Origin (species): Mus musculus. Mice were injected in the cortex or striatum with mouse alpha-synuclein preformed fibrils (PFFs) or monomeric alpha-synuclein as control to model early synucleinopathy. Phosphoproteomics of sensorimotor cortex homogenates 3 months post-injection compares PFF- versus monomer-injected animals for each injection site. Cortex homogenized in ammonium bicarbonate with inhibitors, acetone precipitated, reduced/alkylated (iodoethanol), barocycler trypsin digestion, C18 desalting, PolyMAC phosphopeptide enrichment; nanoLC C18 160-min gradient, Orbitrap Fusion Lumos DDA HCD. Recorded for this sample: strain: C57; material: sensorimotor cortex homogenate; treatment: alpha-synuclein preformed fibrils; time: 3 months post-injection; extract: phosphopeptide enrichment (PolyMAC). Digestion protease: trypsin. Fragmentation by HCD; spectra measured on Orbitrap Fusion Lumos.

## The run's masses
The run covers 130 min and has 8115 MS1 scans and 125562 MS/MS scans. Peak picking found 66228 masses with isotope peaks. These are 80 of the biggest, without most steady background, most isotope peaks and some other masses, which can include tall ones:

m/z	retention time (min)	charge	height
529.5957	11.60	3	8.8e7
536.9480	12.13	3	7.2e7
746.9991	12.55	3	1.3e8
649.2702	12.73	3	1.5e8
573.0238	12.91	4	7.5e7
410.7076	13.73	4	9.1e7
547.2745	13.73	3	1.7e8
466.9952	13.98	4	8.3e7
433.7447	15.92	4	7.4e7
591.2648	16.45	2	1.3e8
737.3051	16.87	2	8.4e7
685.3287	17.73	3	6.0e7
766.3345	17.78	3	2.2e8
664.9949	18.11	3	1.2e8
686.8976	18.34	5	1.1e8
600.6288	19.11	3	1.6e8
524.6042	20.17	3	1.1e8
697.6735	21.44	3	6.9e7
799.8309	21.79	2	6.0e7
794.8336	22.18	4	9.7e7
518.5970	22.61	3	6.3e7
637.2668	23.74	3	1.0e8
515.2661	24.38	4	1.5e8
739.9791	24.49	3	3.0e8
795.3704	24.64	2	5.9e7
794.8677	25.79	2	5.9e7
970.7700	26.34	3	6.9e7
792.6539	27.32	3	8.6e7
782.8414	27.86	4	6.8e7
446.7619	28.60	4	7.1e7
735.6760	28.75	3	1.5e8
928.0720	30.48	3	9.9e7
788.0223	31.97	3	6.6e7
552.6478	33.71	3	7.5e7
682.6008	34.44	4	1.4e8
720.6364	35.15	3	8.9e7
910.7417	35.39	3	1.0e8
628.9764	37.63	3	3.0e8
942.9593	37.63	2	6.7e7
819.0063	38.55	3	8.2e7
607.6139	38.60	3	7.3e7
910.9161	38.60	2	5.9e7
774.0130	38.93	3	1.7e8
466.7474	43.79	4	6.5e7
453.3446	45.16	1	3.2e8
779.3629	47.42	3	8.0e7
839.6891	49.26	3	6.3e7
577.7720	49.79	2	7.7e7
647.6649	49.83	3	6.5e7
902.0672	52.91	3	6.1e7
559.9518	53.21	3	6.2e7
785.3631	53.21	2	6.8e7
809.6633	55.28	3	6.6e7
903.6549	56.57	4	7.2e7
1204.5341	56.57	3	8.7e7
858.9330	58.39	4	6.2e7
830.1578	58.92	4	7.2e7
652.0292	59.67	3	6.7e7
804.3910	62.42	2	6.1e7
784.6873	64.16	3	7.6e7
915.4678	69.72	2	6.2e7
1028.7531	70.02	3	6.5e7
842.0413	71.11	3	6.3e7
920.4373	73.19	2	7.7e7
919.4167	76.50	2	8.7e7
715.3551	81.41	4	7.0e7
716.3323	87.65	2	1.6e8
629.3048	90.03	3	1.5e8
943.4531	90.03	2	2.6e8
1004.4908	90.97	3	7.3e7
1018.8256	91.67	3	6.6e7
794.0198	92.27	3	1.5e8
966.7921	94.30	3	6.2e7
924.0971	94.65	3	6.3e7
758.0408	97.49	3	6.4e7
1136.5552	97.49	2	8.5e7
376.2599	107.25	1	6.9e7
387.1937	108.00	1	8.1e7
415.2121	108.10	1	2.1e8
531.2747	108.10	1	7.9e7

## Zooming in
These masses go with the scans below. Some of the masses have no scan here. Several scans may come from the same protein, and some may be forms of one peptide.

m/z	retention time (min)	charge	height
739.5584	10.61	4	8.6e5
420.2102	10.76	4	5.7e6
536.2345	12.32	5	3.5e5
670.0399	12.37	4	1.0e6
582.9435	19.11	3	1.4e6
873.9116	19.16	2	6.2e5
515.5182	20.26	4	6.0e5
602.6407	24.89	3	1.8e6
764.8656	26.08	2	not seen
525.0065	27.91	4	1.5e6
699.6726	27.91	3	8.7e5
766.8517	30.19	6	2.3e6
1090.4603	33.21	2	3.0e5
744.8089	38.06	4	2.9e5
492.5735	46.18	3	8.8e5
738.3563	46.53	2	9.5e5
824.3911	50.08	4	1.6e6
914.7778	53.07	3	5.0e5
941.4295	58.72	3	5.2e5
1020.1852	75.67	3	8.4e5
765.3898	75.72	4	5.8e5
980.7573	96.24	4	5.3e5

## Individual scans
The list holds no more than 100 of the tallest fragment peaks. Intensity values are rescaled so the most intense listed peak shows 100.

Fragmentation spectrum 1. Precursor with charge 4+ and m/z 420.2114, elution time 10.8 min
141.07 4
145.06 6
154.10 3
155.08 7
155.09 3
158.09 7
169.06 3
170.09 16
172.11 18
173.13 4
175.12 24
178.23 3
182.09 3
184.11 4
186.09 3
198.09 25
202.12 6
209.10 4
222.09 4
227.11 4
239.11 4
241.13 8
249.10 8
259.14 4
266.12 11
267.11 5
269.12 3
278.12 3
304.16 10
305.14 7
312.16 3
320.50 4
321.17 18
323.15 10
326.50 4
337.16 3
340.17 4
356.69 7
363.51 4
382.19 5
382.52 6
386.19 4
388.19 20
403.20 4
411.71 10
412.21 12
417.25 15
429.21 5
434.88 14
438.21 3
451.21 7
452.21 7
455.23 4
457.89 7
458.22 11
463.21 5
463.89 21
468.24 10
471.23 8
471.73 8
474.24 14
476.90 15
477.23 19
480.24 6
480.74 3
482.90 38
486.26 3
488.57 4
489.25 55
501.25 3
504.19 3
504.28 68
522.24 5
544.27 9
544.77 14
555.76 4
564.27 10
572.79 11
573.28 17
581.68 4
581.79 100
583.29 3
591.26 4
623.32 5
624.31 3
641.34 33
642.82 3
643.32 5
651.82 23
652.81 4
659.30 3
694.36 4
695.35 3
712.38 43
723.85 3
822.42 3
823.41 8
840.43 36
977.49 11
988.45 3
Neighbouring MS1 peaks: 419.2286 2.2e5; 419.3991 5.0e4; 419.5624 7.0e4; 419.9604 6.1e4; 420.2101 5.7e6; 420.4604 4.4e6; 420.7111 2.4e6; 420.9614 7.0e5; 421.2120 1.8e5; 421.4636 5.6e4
Interpretation: TTTELLYQNTHSGGR
Estimated probability: 0.45
Lower-ranked matches: none of these [0.55]
Source protein: Palmitoyltransferase (Zdhhc25, Q810M4), if the peptide is right
What each peak is:
  641.34 b(6)-H2O
  175.12 y(1)
  651.82 b(11) 2+
  158.09 y(1)-NH3
  623.32 y(11) 2+
  643.32 b(11)-NH3 2+
  642.82 b(11)-H2O 2+
  822.42 b(7)
  723.85 b(13) 2+
  695.35 b(12) 2+

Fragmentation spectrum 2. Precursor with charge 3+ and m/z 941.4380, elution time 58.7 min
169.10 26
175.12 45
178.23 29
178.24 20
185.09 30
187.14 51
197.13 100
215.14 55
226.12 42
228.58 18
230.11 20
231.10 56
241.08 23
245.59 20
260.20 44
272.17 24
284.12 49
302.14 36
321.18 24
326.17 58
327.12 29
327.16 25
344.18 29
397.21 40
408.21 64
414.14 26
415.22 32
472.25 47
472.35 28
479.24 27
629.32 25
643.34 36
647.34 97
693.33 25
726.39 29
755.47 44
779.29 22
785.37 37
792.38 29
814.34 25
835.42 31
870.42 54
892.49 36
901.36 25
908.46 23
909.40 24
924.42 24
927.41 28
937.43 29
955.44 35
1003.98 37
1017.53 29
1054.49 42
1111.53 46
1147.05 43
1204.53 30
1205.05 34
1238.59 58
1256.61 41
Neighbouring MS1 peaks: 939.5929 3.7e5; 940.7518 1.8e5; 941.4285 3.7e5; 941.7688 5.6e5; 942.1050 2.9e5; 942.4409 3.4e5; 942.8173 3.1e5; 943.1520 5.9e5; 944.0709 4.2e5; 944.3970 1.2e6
Interpretation: LTEAPSC[Carbamidomethyl]SVSISHVGPIADSS[Phospho]PAASSSK
Estimated probability: 0.70
Lower-ranked matches: LTEAPSC[Carbamidomethyl]SVSISHVGPIADS[Phospho]SPAASSSK [0.15]
Source protein: PHD finger protein 24 (Phf24, Q80TL4)
What each peak is under the best match:
  197.13 b(2)-H2O
  647.34 y(7)
  408.21 y(4)
  326.17 b(3)-H2O
  215.14 b(2)
  187.14 a(2)
  284.12 TEA-H2O internal
  1256.61 y(14)-H3PO4
  397.21 b(4)-H2O
  302.14 TEA internal
  415.22 b(4)
  1204.53 y(24) 2+
  344.18 b(3)
  927.41 b(9)-H2O
  479.24 y(5)
  629.32 y(7)-H2O
  814.34 y(8)
  327.16 PAAS internal
  901.36 y(9)
  321.18 y(3)
  230.11 AAS internal

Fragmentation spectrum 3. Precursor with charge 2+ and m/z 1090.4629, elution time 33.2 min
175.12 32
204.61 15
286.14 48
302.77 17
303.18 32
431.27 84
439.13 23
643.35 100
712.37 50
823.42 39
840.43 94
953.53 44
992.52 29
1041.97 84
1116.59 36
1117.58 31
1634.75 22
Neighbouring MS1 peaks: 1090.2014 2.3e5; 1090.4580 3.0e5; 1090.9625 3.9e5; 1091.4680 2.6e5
Interpretation: VADYC[Carbamidomethyl]ENNYIQS[Phospho]PDKQR
Estimated probability: 0.99
Source protein: Abl interactor 2 (Abi2, P62484)
What each peak is:
  643.35 y(5)
  840.43 y(7)-H3PO4
  431.27 y(3)
  712.37 y(6)-H3PO4
  286.14 b(3)
  953.53 y(8)-H3PO4
  1116.59 y(9)-H3PO4
  175.12 y(1)
  303.18 y(2)
  439.13 DYC[Carbamidomethyl] internal

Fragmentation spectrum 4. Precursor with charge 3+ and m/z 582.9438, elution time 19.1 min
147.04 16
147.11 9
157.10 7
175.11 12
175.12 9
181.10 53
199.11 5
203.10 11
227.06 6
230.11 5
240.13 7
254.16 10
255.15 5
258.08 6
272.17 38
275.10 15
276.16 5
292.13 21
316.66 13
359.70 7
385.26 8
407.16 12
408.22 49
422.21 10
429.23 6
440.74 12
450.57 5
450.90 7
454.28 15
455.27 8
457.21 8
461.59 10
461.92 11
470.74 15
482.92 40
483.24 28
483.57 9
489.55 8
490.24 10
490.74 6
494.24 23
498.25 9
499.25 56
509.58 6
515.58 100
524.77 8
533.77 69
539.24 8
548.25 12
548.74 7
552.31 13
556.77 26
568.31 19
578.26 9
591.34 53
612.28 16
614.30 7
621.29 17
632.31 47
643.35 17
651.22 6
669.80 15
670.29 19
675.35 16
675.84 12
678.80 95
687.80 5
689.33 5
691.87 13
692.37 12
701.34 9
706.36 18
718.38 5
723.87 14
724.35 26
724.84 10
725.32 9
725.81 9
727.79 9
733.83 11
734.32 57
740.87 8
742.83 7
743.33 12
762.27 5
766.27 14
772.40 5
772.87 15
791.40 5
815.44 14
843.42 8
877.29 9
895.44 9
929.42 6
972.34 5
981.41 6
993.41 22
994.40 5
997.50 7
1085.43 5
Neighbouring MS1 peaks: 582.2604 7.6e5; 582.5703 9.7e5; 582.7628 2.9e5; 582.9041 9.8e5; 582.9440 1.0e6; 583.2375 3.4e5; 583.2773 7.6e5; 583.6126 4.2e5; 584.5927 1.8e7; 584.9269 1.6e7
Interpretation: TTPPTQKPPS[Phospho]PPM[Oxidation]SGK
Estimated probability: 0.90
Source protein: Abl interactor 2 (Abi2, P62484)
What each peak is:
  515.58 y(14) 3+
  632.31 y(6)
  993.41 y(9)
  568.31 y(6)-CH4SO
  675.35 y(13)-H3PO4 2+
  772.87 y(14) 2+
  723.87 y(14)-H3PO4 2+
  316.66 y(6) 2+
  175.11 a(2)
  203.10 b(2)
  895.44 y(9)-H3PO4
  147.11 y(1)
  701.34 y(7)-H3PO4
  498.25 b(5)
  614.30 y(6)-H2O

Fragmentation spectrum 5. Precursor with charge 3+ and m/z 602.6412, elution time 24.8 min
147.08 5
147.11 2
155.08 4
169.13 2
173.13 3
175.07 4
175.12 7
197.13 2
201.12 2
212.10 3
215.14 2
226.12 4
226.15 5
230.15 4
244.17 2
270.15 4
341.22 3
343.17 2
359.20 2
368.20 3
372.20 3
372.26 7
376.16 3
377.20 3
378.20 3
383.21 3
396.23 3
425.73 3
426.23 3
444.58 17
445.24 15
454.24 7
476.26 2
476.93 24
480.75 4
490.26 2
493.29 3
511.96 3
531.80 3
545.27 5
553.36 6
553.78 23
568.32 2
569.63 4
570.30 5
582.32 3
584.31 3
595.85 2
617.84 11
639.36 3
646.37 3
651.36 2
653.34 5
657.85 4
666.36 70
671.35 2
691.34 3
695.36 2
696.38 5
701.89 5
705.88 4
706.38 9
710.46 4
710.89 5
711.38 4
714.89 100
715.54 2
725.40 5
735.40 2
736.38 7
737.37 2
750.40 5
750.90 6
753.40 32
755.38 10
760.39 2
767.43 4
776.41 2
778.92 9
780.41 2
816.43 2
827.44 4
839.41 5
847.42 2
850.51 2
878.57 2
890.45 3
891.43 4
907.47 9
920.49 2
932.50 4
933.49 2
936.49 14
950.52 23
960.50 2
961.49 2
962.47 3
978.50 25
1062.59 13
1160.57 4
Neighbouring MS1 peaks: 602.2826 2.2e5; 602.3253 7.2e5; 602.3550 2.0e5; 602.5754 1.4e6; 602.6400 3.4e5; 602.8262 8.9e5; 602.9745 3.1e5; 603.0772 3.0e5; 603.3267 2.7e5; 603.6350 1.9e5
Interpretation: SSIETKPDAS[Phospho]PQLPKK
Estimated probability: 0.90
Source protein: Protein Aster-B (Gramd1b, Q80TI0)
What each peak is:
  1062.59 y(10)-H3PO4
  372.26 y(3)
  710.89 y(13)-H3PO4 2+
  147.08 a(2)
  767.43 y(14)-H3PO4 2+
  1160.57 y(10)
  710.46 y(6)
  175.07 b(2)
  270.15 b(3)-H2O
  646.37 y(12)-H3PO4 2+
  372.20 b(7) 2+
  531.80 y(10)-H3PO4 2+
  595.85 y(11)-H3PO4 2+
  147.11 y(1)
  850.51 y(8)-H3PO4
  695.36 y(12) 2+
  816.43 y(14) 2+

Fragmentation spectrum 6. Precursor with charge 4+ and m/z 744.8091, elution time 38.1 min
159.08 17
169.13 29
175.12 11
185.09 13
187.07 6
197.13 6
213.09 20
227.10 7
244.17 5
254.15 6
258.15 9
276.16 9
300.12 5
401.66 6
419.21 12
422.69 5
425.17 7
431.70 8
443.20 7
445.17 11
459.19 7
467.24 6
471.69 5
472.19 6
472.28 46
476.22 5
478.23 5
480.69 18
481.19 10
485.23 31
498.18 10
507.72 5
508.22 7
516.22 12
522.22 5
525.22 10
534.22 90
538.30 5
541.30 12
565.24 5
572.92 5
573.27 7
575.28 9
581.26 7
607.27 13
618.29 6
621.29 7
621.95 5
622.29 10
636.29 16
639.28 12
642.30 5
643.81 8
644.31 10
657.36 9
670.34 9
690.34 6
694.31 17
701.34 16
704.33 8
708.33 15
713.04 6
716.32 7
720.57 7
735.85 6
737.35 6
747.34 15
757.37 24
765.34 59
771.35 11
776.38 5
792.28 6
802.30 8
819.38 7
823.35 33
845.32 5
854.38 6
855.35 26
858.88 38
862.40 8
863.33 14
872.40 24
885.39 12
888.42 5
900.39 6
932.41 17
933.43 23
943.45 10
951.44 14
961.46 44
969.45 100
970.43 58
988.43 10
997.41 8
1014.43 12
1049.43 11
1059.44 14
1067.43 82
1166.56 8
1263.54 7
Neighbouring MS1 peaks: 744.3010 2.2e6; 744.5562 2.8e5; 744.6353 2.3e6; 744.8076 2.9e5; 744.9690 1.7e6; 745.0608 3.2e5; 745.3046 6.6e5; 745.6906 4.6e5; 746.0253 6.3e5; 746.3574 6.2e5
Interpretation: FRDPGS[Phospho]ENEFADDEHSTVEESEGRR via the M+1 peak
Estimated probability: 0.99
Source protein: Sodium channel protein type 8 subunit alpha (Scn8a, Q9WTU3)
What each peak is:
  961.46 y(8)
  858.88 y(15) 2+
  823.35 y(14) 2+
  932.41 y(16) 2+
  708.33 y(12) 2+
  863.33 b(22) 3+
  885.39 b(8)-H3PO4
  419.21 b(3)
  1014.43 b(9)-H3PO4
  175.12 y(1)
  771.35 b(7)-H3PO4
  644.31 y(11) 2+ M+1
  988.43 y(17)-NH3 2+
  943.45 y(8)-H2O
  575.28 y(10) 2+
  862.40 y(7)
  431.70 y(7) 2+
  643.81 y(11) 2+
  508.22 b(9)-H3PO4 2+ M+1
  581.26 b(10)-H3PO4 2+
  573.27 b(5)
  443.20 b(8)-H3PO4 2+
  716.32 y(6)-NH3
  572.92 y(15) 3+
  642.30 b(6)-H3PO4
  507.72 b(9)-H3PO4 2+
  422.69 y(7)-H2O 2+
  621.95 y(16) 3+

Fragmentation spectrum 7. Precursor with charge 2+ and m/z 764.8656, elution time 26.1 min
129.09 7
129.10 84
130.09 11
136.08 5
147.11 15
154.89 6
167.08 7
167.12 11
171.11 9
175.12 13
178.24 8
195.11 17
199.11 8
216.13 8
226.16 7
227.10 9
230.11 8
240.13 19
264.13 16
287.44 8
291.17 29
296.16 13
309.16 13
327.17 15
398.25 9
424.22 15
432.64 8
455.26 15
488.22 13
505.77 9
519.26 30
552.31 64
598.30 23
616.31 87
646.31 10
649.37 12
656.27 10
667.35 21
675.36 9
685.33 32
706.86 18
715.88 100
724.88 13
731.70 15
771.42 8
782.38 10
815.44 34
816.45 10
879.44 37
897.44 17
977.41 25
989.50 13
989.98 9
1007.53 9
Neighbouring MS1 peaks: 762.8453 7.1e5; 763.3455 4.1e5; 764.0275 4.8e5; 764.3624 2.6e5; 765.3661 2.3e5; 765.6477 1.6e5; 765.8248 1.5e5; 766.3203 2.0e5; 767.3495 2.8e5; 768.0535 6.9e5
Interpretation: PPTQKPPS[Phospho]PPMSGK
Estimated probability: 0.99
Source protein: Abl interactor 2 (Abi2, P62484)
What each peak is:
  715.88 parent-H3PO4 2+
  616.31 y(6)
  129.10 y(1)-H2O
  552.31 b(5)
  879.44 y(9)-H3PO4
  815.44 b(8)-H3PO4
  685.33 y(7)-H3PO4
  519.26 y(5)
  291.17 y(3)
  977.41 y(9)
  598.30 y(6)-H2O
  667.35 y(13)-H3PO4 2+
  195.11 b(2)
  455.26 PTQK internal
  424.22 b(4)
  147.11 y(1)
  327.17 PTQ internal
  296.16 b(3)
  309.16 PTQ-H2O internal
  649.37 b(6)
  130.09 y(1)-NH3
  167.12 a(2)
  782.38 y(8)-H3PO4
  1007.53 y(10)-H3PO4
  171.11 PT-CO internal
  230.11 TQ internal
  199.11 PT internal
  226.16 KP internal

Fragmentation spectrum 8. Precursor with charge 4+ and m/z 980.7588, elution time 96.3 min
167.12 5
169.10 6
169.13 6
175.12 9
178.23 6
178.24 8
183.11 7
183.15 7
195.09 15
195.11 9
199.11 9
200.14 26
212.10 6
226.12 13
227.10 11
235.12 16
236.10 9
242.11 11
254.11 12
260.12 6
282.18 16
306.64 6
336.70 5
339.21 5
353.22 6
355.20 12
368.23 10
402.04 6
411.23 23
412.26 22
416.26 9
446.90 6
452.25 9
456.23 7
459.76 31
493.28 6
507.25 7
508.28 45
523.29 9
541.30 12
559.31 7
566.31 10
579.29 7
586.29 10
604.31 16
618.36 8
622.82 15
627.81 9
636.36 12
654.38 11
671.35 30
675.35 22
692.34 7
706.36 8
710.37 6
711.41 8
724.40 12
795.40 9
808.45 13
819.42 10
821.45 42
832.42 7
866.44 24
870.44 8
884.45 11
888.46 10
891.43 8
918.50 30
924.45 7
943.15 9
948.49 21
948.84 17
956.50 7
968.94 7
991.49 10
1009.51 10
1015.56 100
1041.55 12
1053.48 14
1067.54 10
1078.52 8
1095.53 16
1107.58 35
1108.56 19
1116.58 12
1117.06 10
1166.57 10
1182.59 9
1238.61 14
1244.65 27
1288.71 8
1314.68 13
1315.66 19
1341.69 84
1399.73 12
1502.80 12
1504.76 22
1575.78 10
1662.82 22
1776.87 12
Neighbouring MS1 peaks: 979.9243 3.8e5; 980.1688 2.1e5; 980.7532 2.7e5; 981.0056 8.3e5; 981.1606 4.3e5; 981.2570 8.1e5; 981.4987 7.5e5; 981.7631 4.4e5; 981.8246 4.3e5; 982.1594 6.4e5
Interpretation: TASLPAIPNPFPELTGAAPGS[Phospho]PPSVAPSSLPPPPSQPPAK
Estimated probability: 0.55
Lower-ranked matches: TASLPAIPNPFPELTGAAPGSPPS[Phospho]VAPSSLPPPPSQPPAK [0.10]; TASLPAIPNPFPELTGAAPGSPPSVAPS[Phospho]SLPPPPSQPPAK [0.10]; TASLPAIPNPFPELTGAAPGSPPSVAPSS[Phospho]LPPPPSQPPAK [0.05]; none of these [0.20]
Source protein: Growth factor receptor-bound protein 10 (Grb10, Q60760)
What each peak is under the best match:
  1015.56 y(10)
  508.28 y(10) 2+
  821.45 y(8)
  459.76 y(9) 2+
  918.50 y(9)
  200.14 y(2)-H2O
  411.23 y(8) 2+
  412.26 y(4)
  604.31 PPPPSQ internal
  282.18 LPA internal
  226.12 APG internal
  355.20 b(4)-H2O
  724.40 y(7)
  541.30 b(6)
  654.38 b(7)
  242.11 b(3)-H2O
  1009.51 y(20) 2+
  452.25 b(5)-H2O
  523.29 b(6)-H2O
  456.23 PNPF internal
  493.28 PAIPN internal
  260.12 b(3)

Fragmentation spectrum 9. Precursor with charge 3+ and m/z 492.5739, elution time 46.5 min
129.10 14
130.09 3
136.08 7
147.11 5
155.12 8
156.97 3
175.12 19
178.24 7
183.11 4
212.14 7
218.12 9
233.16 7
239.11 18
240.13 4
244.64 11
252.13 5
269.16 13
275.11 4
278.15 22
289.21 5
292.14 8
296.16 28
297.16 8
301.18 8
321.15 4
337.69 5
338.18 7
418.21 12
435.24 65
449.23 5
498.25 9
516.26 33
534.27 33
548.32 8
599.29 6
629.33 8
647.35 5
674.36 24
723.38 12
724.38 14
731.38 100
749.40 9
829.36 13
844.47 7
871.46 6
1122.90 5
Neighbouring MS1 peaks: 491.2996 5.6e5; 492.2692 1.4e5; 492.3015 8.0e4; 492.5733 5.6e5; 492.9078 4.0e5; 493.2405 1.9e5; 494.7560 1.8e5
Interpretation: HTPPTIGGS[Phospho]LPYR
Estimated probability: 0.99
Source protein: Abl interactor 2 (Abi2, P62484)
What each peak is:
  731.38 y(7)-H3PO4
  435.24 y(3)
  534.27 b(5)
  516.26 b(5)-H2O
  296.16 TPP internal
  674.36 y(6)-H3PO4
  278.15 TPP-H2O internal
  175.12 y(1)
  239.11 b(2)
  829.36 y(7)
  418.21 y(3)-NH3
  218.12 y(3) 2+
  548.32 y(4)
  338.18 y(2)
  136.08 imm. Y
  844.47 y(8)-H3PO4
  337.69 y(6)-H3PO4 2+
  647.35 b(6)
  321.15 y(2)-NH3

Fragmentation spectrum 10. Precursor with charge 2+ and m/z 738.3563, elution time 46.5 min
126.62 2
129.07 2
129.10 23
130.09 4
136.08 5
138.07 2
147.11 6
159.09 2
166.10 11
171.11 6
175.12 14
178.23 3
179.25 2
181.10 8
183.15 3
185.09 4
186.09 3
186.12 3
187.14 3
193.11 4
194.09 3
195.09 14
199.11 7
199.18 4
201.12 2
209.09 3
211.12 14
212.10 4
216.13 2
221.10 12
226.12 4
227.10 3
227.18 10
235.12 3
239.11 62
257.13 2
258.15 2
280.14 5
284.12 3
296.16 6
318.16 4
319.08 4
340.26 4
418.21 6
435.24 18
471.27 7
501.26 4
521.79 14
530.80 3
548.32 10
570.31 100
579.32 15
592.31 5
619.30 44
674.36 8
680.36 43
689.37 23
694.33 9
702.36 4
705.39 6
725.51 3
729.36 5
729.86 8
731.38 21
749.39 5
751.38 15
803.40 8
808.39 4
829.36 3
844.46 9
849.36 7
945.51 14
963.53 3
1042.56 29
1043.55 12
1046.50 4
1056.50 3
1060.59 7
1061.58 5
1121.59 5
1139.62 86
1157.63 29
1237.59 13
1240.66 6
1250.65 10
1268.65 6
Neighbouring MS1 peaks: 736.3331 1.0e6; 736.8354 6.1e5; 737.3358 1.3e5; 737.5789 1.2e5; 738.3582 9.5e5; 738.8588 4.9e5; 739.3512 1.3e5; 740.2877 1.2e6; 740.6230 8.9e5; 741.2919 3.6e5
The same neutral mass as scan 9, at another charge and at about the same time. Recurring here: scan 9's b(2), y(1), y(3), y(4) and y(7).
Interpretation: HTPPTIGGS[Phospho]LPYR
Estimated probability: 0.98
Source protein: Abl interactor 2 (Abi2, P62484)
What each peak is:
  570.31 y(11)-H3PO4 2+
  1139.62 y(11)-H3PO4
  239.11 b(2)
  619.30 y(11) 2+
  1042.56 y(10)-H3PO4
  689.37 parent-H3PO4 2+
  731.38 y(7)-H3PO4
  435.24 y(3)
  211.12 a(2)
  175.12 y(1)
  521.79 y(10)-H3PO4 2+
  945.51 y(9)-H3PO4
  1237.59 y(11)
  221.10 b(2)-H2O
  548.32 y(4)
  844.46 y(8)-H3PO4
  674.36 y(6)-H3PO4
  181.10 TP-H2O internal
  199.11 TP internal
  418.21 y(3)-NH3
  1240.66 y(12)-H3PO4
  296.16 TPP internal
  171.11 IG internal
  136.08 imm. Y
  318.16 b(3)-H2O
  829.36 y(7)

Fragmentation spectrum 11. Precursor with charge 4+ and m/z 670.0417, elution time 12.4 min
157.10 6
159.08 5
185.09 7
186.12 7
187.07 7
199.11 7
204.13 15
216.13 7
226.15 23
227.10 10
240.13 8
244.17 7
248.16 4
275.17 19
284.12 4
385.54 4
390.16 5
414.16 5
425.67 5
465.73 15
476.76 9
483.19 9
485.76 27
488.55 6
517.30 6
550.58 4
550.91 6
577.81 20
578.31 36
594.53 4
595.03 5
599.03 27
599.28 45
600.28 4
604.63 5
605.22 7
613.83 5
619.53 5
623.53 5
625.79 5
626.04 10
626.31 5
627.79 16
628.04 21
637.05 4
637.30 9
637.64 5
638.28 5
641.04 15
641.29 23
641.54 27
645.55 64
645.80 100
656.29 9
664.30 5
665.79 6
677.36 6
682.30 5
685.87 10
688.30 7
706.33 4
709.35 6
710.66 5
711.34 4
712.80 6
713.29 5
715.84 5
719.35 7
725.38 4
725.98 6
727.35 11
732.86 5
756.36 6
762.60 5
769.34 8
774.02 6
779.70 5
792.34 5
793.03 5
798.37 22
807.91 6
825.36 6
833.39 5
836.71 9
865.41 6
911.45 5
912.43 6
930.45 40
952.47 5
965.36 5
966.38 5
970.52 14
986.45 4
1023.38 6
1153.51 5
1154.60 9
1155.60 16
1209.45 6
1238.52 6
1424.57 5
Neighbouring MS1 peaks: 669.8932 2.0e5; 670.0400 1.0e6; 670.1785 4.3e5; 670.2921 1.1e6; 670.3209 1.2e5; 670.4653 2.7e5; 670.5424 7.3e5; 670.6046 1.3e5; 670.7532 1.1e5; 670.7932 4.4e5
Interpretation: ADGS[Phospho]HREDDEDSKPKPNSDLEAGK
Estimated probability: 0.99
Source protein: Sodium channel protein type 8 subunit alpha (Scn8a, Q9WTU3)
What each peak is:
  645.80 parent-H3PO4 4+ M+1
  645.55 parent-H3PO4 4+
  930.45 y(9)
  578.31 y(11) 2+
  275.17 y(3)
  1155.60 y(11)
  465.73 y(9) 2+
  204.13 y(2)
  685.87 y(13) 2+
  483.19 b(9)-H3PO4 2+
  656.29 PNSDLE internal
  186.12 y(2)-H2O
  605.22 b(11)-H3PO4 2+
  719.35 y(7)
  187.07 b(2)
  912.43 y(9)-H2O
  665.79 parent-NH3 4+
  1209.45 b(11)-H3PO4
  865.41 y(16) 2+
  712.80 b(13)-H3PO4 2+
  756.36 y(20) 3+
  677.36 y(13)-NH3 2+
  517.30 y(5)
  807.91 y(15) 2+
  825.36 b(15)-H3PO4 2+
  425.67 b(8)-H3PO4 2+
  833.39 y(8)
  965.36 b(9)-H3PO4
  623.53 y(22) 4+
  414.16 PNSD internal
  1424.57 b(13)-H3PO4
  710.66 y(19) 3+
  159.08 a(2)

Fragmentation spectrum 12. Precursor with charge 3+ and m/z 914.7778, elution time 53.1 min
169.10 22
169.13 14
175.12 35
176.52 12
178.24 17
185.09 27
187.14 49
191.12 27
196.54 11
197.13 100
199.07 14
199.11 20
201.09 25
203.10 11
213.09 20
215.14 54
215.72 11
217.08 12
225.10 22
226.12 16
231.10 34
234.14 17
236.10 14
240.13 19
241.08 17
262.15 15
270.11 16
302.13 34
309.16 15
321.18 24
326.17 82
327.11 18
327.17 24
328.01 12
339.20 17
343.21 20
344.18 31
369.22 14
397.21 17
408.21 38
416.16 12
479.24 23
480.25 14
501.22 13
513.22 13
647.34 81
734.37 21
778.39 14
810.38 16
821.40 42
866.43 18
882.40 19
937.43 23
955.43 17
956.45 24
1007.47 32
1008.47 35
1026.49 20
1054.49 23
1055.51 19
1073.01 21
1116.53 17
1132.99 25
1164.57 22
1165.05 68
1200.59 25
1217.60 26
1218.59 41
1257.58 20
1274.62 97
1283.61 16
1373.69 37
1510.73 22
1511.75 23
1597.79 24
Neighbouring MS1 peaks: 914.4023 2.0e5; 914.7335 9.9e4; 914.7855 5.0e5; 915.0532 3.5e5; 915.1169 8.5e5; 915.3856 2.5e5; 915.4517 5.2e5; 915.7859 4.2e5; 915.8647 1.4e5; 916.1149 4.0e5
Interpretation: LTEAPSC[Carbamidomethyl]SVSISHVGPIADSSPAASSSK
Estimated probability: 0.99
Source protein: PHD finger protein 24 (Phf24, Q80TL4)
What each peak is:
  197.13 b(2)-H2O
  1274.62 y(14)
  326.17 b(3)-H2O
  647.34 y(7)
  215.14 b(2)
  187.14 a(2)
  821.40 y(9)
  408.21 y(4)
  1373.69 y(15)
  1008.47 y(11) M+1
  302.13 TEA internal
  231.10 TE internal
  1007.47 y(11)
  344.18 b(3)
  185.09 PS internal
  1217.60 y(13)
  201.09 EA internal
  1200.59 y(13)-NH3
  321.18 y(3)
  1597.79 y(17)
  479.24 y(5)
  1164.57 y(24) 2+
  1510.73 y(16)
  169.10 AP internal
  225.10 SH internal
  734.37 y(8)
  1257.58 y(14)-NH3
  213.09 TE-H2O internal
  240.13 PAA internal
  397.21 b(4)-H2O
  234.14 y(2)
  339.20 GPIA internal
  203.10 TE-CO internal

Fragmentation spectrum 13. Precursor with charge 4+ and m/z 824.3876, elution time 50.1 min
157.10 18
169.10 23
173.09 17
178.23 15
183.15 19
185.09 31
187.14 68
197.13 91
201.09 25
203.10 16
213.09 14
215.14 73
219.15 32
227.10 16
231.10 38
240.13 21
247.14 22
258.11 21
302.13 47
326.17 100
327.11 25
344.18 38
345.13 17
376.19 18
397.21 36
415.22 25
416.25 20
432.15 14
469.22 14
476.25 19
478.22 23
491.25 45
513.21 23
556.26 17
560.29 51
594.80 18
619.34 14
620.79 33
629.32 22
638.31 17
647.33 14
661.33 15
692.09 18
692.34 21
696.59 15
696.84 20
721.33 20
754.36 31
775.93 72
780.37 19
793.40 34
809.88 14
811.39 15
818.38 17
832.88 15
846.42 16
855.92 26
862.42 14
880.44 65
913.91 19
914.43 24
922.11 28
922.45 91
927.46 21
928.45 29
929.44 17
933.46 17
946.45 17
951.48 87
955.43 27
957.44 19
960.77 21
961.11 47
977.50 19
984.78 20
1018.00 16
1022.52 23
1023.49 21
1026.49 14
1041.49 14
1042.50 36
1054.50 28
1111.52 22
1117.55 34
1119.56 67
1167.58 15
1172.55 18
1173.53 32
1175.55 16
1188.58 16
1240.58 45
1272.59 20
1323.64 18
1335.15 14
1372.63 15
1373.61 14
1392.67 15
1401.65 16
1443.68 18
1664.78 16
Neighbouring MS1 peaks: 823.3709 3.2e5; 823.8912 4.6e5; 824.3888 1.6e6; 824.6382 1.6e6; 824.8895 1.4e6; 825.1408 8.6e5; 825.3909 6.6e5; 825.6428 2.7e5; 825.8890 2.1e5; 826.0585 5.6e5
Compared with scan 12, this peptide measures about 552.21 Da heavier. The peaks in common include scan 12's b(2) and b(3). Shifted by that mass: scan 12's y(9) to 1373.61 (y(13) here).
Interpretation: LTEAPSC[Carbamidomethyl]SVSISHVGPIADSS[Phospho]PAASSSKSQEK
Estimated probability: 0.85
Lower-ranked matches: none of these [0.15]
Source protein: PHD finger protein 24 (Phf24, Q80TL4)
What each peak is:
  326.17 b(3)-H2O
  197.13 b(2)-H2O
  951.48 y(9)
  215.14 b(2)
  187.14 a(2)
  1119.56 y(11)
  880.44 y(8)
  560.29 y(11) 2+
  961.11 y(28) 3+ M+1
  302.13 TEA internal
  491.25 y(4)
  344.18 b(3)
  397.21 y(7) 2+
  793.40 y(7)
  754.36 b(15)-H2O 2+
  327.11 PSC[Carbamidomethyl]-H2O internal
  415.22 b(4)
  1022.52 y(10)
  960.77 y(28) 3+
  240.13 PAA internal
  913.91 y(18) 2+
  476.25 y(9) 2+
  1172.55 b(23) 2+
  594.80 y(12)-H3PO4 2+
  638.31 y(13)-H3PO4 2+
  933.46 y(9)-H2O
  345.13 PSC[Carbamidomethyl] internal
  1175.55 y(23) 2+
  1188.58 y(12)-H3PO4
  432.15 PSC[Carbamidomethyl]S internal
  1026.49 y(21)-H3PO4 2+
  862.42 y(8)-H2O
  1373.61 y(13)
  619.34 y(5)

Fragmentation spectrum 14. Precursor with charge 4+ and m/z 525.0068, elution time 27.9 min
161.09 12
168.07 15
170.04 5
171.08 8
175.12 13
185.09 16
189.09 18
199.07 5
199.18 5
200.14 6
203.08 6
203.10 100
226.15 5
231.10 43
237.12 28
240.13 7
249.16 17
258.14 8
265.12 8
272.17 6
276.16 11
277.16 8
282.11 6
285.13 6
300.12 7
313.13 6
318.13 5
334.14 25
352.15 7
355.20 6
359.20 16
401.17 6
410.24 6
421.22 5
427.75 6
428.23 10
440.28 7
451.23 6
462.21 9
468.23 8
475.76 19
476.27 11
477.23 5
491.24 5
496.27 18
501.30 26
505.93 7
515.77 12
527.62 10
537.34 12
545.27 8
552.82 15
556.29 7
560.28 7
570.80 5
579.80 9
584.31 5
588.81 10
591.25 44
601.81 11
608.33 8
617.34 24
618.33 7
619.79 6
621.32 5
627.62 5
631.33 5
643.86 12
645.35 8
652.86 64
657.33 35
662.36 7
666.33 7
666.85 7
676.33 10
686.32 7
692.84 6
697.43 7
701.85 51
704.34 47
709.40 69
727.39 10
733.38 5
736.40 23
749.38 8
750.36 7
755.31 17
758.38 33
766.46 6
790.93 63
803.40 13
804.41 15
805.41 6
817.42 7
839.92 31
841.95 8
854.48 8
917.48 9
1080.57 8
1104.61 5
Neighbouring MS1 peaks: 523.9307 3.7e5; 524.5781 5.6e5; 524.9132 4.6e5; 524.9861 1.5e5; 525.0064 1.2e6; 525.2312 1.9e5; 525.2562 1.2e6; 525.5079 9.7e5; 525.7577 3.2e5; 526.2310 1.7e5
Interpretation: TESTYLAEIHRQS[Phospho]PKEK
Estimated probability: 0.99
Source protein: Protein Aster-B (Gramd1b, Q80TI0)
What each peak is:
  203.10 a(2)
  709.40 y(12)-H3PO4 2+
  652.86 y(11)-H3PO4 2+
  790.93 y(13)-H3PO4 2+
  701.85 y(11) 2+
  231.10 b(2)
  657.33 y(10)-H2O 2+
  758.38 y(12) 2+
  839.92 y(13) 2+
  237.12 TY-CO internal
  501.30 y(4)
  334.14 STY-H2O internal
  617.34 y(10)-H3PO4 2+
  496.27 y(8)-H3PO4 2+
  189.09 ST internal
  249.16 YL-CO internal
  552.82 y(9)-H3PO4 2+
  161.09 ST-CO internal
  601.81 y(9) 2+
  276.16 y(2)
  265.12 TY internal
  854.48 y(7)-H3PO4
  545.27 y(8) 2+
  468.23 y(11) 3+
  171.08 ST-H2O internal
  749.38 y(12)-H2O 2+
  277.16 YL internal
  258.14 y(2)-H2O
  666.33 y(10) 2+
  352.15 STY internal
  300.12 b(3)-H2O
  505.93 y(12) 3+
  560.28 y(13) 3+
  451.23 AEIH internal
  401.17 b(4)-H2O
  692.84 y(11)-H2O 2+
  355.20 PKE internal
  427.75 y(7)-H3PO4 2+
  226.15 PK internal
  477.23 b(12) 3+
  318.13 b(3)
  1104.61 y(9)-H3PO4

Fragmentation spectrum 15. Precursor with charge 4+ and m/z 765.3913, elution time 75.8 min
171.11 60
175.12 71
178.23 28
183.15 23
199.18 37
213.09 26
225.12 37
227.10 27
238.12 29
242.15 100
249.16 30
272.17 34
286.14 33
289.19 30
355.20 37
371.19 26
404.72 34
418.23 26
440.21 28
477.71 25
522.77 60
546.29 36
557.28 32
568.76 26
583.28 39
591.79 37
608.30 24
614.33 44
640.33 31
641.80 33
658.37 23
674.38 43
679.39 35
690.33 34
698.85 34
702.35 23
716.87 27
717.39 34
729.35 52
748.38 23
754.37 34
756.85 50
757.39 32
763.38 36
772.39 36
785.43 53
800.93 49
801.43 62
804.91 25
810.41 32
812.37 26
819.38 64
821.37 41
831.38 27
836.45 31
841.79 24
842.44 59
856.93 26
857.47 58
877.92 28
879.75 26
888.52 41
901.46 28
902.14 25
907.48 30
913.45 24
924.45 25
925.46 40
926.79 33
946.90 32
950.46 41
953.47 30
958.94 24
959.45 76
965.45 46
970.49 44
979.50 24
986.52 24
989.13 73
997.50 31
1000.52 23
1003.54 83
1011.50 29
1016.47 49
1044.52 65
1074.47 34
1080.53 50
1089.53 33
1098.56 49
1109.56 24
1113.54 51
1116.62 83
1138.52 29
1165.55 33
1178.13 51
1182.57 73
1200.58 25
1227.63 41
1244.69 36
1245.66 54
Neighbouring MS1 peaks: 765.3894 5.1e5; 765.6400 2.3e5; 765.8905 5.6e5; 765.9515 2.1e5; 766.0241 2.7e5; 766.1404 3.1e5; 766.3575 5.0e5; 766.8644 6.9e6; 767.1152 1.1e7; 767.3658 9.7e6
Interpretation: LQES[Phospho]PAPEKGEVLGDALQLDTLKQEAAK
Estimated probability: 0.99
Source protein: Nuclear mitotic apparatus protein 1 (Numa1, E9Q7G0)
What each peak is:
  242.15 b(2)
  1003.54 y(9)
  1116.62 y(10)
  801.43 y(15) 2+ M+1
  857.47 y(16) 2+
  800.93 y(15) 2+
  614.33 y(11)-NH3 2+
  674.38 y(6)
  888.52 y(8)
  355.20 PEK internal
  225.12 b(2)-NH3
  546.29 y(5)
  1244.69 y(11)
  679.39 y(12) 2+
  286.14 GEV internal
  640.33 PEKGEV internal
  289.19 y(3)
  440.21 b(4)-H3PO4
  418.23 y(4)
  371.19 b(3)
  979.50 b(19)-H3PO4 2+
  608.30 b(6)-H3PO4
  986.52 y(9)-NH3

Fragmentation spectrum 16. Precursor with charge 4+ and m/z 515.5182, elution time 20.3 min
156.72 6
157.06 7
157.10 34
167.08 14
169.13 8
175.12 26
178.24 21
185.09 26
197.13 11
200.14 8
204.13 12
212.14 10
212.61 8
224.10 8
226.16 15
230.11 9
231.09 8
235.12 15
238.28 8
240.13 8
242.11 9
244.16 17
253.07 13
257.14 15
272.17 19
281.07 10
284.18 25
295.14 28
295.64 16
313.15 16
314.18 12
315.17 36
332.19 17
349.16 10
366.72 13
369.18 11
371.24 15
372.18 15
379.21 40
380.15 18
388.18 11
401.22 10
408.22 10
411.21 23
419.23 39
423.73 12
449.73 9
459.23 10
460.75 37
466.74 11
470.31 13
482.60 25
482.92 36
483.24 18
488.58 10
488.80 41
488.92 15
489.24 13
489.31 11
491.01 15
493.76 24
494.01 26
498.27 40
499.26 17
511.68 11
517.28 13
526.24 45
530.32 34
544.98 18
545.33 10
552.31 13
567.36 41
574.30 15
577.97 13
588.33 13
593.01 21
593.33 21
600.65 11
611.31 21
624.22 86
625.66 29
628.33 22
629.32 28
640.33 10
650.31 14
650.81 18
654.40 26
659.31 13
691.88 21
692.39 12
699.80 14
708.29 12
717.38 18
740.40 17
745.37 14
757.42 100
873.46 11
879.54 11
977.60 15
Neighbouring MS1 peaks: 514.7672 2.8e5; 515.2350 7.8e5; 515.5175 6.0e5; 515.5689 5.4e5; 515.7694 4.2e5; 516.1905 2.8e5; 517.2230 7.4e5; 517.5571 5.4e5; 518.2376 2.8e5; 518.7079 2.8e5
Interpretation: SPGSPHNPKT[Phospho]PPKSPVVPR
Estimated probability: 0.95
Source protein: Tau-tubulin kinase 2 (Ttbk2, Q3UVR3)
What each peak is:
  567.36 y(5)
  488.80 y(9) 2+
  157.10 a(2)
  530.32 y(10)-H3PO4 2+
  625.66 y(17) 3+
  654.40 y(6)
  175.12 y(1)
  494.01 y(18) 4+ M+1
  185.09 b(2)
  284.18 y(5) 2+
  493.76 y(18) 4+
  691.88 y(12) 2+
  272.17 y(2)
  740.40 y(13)-NH3 2+
  371.24 y(3)
  167.08 b(2)-H2O
  470.31 y(4)
  879.54 y(8)
  349.16 PHN internal
  242.11 b(3)
  224.10 b(3)-H2O

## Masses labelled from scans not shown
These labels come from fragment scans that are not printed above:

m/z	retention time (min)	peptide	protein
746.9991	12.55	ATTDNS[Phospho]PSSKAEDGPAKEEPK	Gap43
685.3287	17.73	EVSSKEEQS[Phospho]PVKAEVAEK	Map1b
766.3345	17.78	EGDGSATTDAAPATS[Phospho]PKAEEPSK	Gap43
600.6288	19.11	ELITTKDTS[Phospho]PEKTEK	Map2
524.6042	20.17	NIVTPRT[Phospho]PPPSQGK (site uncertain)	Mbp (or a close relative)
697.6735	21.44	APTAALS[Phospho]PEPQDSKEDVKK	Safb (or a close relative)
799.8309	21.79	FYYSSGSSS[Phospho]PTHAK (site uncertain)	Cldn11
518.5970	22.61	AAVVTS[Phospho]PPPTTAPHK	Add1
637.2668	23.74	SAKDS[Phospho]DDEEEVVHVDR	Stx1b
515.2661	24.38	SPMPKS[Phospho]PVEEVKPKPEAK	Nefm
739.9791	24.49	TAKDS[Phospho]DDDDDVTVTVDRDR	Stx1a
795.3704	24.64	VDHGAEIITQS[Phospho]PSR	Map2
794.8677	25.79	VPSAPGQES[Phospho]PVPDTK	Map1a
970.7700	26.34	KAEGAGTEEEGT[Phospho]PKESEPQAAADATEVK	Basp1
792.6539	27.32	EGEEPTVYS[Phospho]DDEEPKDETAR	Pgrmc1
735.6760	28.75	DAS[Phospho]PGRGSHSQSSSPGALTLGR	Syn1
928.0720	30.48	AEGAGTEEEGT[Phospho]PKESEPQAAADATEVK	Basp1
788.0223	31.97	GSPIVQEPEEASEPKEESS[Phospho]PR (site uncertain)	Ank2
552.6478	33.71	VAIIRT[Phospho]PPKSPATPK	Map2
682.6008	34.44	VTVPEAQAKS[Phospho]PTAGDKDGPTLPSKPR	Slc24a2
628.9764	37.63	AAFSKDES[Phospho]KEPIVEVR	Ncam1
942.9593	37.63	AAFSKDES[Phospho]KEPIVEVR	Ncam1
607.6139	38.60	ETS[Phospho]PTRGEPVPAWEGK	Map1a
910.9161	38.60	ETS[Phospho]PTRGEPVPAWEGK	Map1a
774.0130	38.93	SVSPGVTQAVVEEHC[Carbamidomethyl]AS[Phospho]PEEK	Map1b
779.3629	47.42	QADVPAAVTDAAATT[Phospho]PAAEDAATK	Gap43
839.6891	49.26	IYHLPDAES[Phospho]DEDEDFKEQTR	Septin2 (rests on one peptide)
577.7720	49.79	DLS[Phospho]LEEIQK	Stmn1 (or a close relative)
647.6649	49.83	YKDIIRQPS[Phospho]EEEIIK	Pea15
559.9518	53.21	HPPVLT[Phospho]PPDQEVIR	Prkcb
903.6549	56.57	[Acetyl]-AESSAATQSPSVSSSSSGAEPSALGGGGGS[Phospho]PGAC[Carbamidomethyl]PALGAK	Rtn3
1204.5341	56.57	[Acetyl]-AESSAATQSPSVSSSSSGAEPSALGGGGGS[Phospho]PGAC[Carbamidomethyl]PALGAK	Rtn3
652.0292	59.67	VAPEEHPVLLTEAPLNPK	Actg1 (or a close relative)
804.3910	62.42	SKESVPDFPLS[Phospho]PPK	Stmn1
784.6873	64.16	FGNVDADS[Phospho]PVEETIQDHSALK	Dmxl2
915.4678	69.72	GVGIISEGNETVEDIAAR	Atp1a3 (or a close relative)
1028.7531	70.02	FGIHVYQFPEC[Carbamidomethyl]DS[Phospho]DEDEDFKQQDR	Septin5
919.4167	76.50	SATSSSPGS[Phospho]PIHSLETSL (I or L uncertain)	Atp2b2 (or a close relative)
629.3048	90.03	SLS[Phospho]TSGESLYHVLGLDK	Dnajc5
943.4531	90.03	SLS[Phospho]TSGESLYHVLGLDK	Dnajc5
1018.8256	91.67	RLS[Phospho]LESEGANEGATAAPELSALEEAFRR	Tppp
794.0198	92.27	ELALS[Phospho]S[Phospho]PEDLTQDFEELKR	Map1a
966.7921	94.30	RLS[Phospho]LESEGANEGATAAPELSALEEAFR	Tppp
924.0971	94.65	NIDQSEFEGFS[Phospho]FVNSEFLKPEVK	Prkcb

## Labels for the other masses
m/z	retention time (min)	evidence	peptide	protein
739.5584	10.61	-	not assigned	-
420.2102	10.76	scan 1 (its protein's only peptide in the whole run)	TTTELLYQNTHSGGR (only a guess)	Zdhhc25, if the peptide is right (rests on one peptide)
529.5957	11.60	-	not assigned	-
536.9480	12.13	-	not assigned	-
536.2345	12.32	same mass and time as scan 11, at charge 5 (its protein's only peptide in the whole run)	ADGS[Phospho]HREDDEDSKPKPNSDLEAGK	Scn8a (rests on one peptide)
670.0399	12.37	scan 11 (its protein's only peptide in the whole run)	ADGS[Phospho]HREDDEDSKPKPNSDLEAGK	Scn8a (rests on one peptide)
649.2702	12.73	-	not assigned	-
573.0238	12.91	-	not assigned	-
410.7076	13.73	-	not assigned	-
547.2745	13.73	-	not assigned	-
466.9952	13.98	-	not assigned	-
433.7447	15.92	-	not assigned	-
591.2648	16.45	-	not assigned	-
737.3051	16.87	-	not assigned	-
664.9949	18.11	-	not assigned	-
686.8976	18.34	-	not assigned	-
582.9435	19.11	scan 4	TTPPTQKPPS[Phospho]PPM[Oxidation]SGK	Abi2
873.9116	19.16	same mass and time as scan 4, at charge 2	TTPPTQKPPS[Phospho]PPM[Oxidation]SGK	Abi2
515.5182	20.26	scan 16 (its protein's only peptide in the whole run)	SPGSPHNPKT[Phospho]PPKSPVVPR	Ttbk2 (rests on one peptide)
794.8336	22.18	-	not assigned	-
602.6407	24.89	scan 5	SSIETKPDAS[Phospho]PQLPKK	Gramd1b
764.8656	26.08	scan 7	PPTQKPPS[Phospho]PPMSGK	Abi2
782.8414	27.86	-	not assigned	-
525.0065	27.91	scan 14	TESTYLAEIHRQS[Phospho]PKEK	Gramd1b
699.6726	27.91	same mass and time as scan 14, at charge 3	TESTYLAEIHRQS[Phospho]PKEK	Gramd1b
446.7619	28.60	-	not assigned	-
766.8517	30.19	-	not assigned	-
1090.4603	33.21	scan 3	VADYC[Carbamidomethyl]ENNYIQS[Phospho]PDKQR	Abi2
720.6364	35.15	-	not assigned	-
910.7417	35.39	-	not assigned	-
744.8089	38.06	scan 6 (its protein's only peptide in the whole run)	FRDPGS[Phospho]ENEFADDEHSTVEESEGRR via the M+1 peak	Scn8a (rests on one peptide)
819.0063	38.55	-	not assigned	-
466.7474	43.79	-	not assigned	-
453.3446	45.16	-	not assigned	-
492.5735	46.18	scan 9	HTPPTIGGS[Phospho]LPYR	Abi2
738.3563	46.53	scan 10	HTPPTIGGS[Phospho]LPYR	Abi2
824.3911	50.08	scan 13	LTEAPSC[Carbamidomethyl]SVSISHVGPIADSS[Phospho]PAASSSKSQEK	Phf24
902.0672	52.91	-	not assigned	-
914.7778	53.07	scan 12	LTEAPSC[Carbamidomethyl]SVSISHVGPIADSSPAASSSK	Phf24
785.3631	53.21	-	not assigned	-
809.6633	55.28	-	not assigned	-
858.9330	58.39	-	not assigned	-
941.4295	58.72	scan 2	LTEAPSC[Carbamidomethyl]SVSISHVGPIADSS[Phospho]PAASSSK (site uncertain)	Phf24
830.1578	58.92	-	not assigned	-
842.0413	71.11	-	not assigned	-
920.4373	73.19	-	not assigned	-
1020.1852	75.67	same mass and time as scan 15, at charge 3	LQES[Phospho]PAPEKGEVLGDALQLDTLKQEAAK	Numa1
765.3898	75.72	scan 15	LQES[Phospho]PAPEKGEVLGDALQLDTLKQEAAK	Numa1
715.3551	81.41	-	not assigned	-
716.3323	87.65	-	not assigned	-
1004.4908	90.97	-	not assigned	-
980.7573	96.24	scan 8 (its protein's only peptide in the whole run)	TASLPAIPNPFPELTGAAPGS[Phospho]PPSVAPSSLPPPPSQPPAK (site uncertain)	Grb10 (rests on one peptide)
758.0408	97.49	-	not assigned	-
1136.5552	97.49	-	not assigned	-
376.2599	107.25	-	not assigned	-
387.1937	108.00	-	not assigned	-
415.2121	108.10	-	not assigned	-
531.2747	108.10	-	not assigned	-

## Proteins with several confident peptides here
- Scans 2, 12 and 13: 2 peptides of PHD finger protein 24 (Phf24, Q80TL4). These scans cover residues 328-359 of its 400 residues.
- Scans 3, 4, 7, 9 and 10: 4 peptides of Abl interactor 2 (Abi2, P62484). These scans cover residues 29-45, 168-183 and 293-305 of its 446 residues.
- Scans 5 and 14: 2 peptides of Protein Aster-B (Gramd1b, Q80TI0). These scans cover residues 265-280 and 538-554 of its 738 residues.
- Scans 6 and 11: 2 peptides of Sodium channel protein type 8 subunit alpha (Scn8a, Q9WTU3). These scans cover residues 40-63 and 574-598 of its 1978 residues.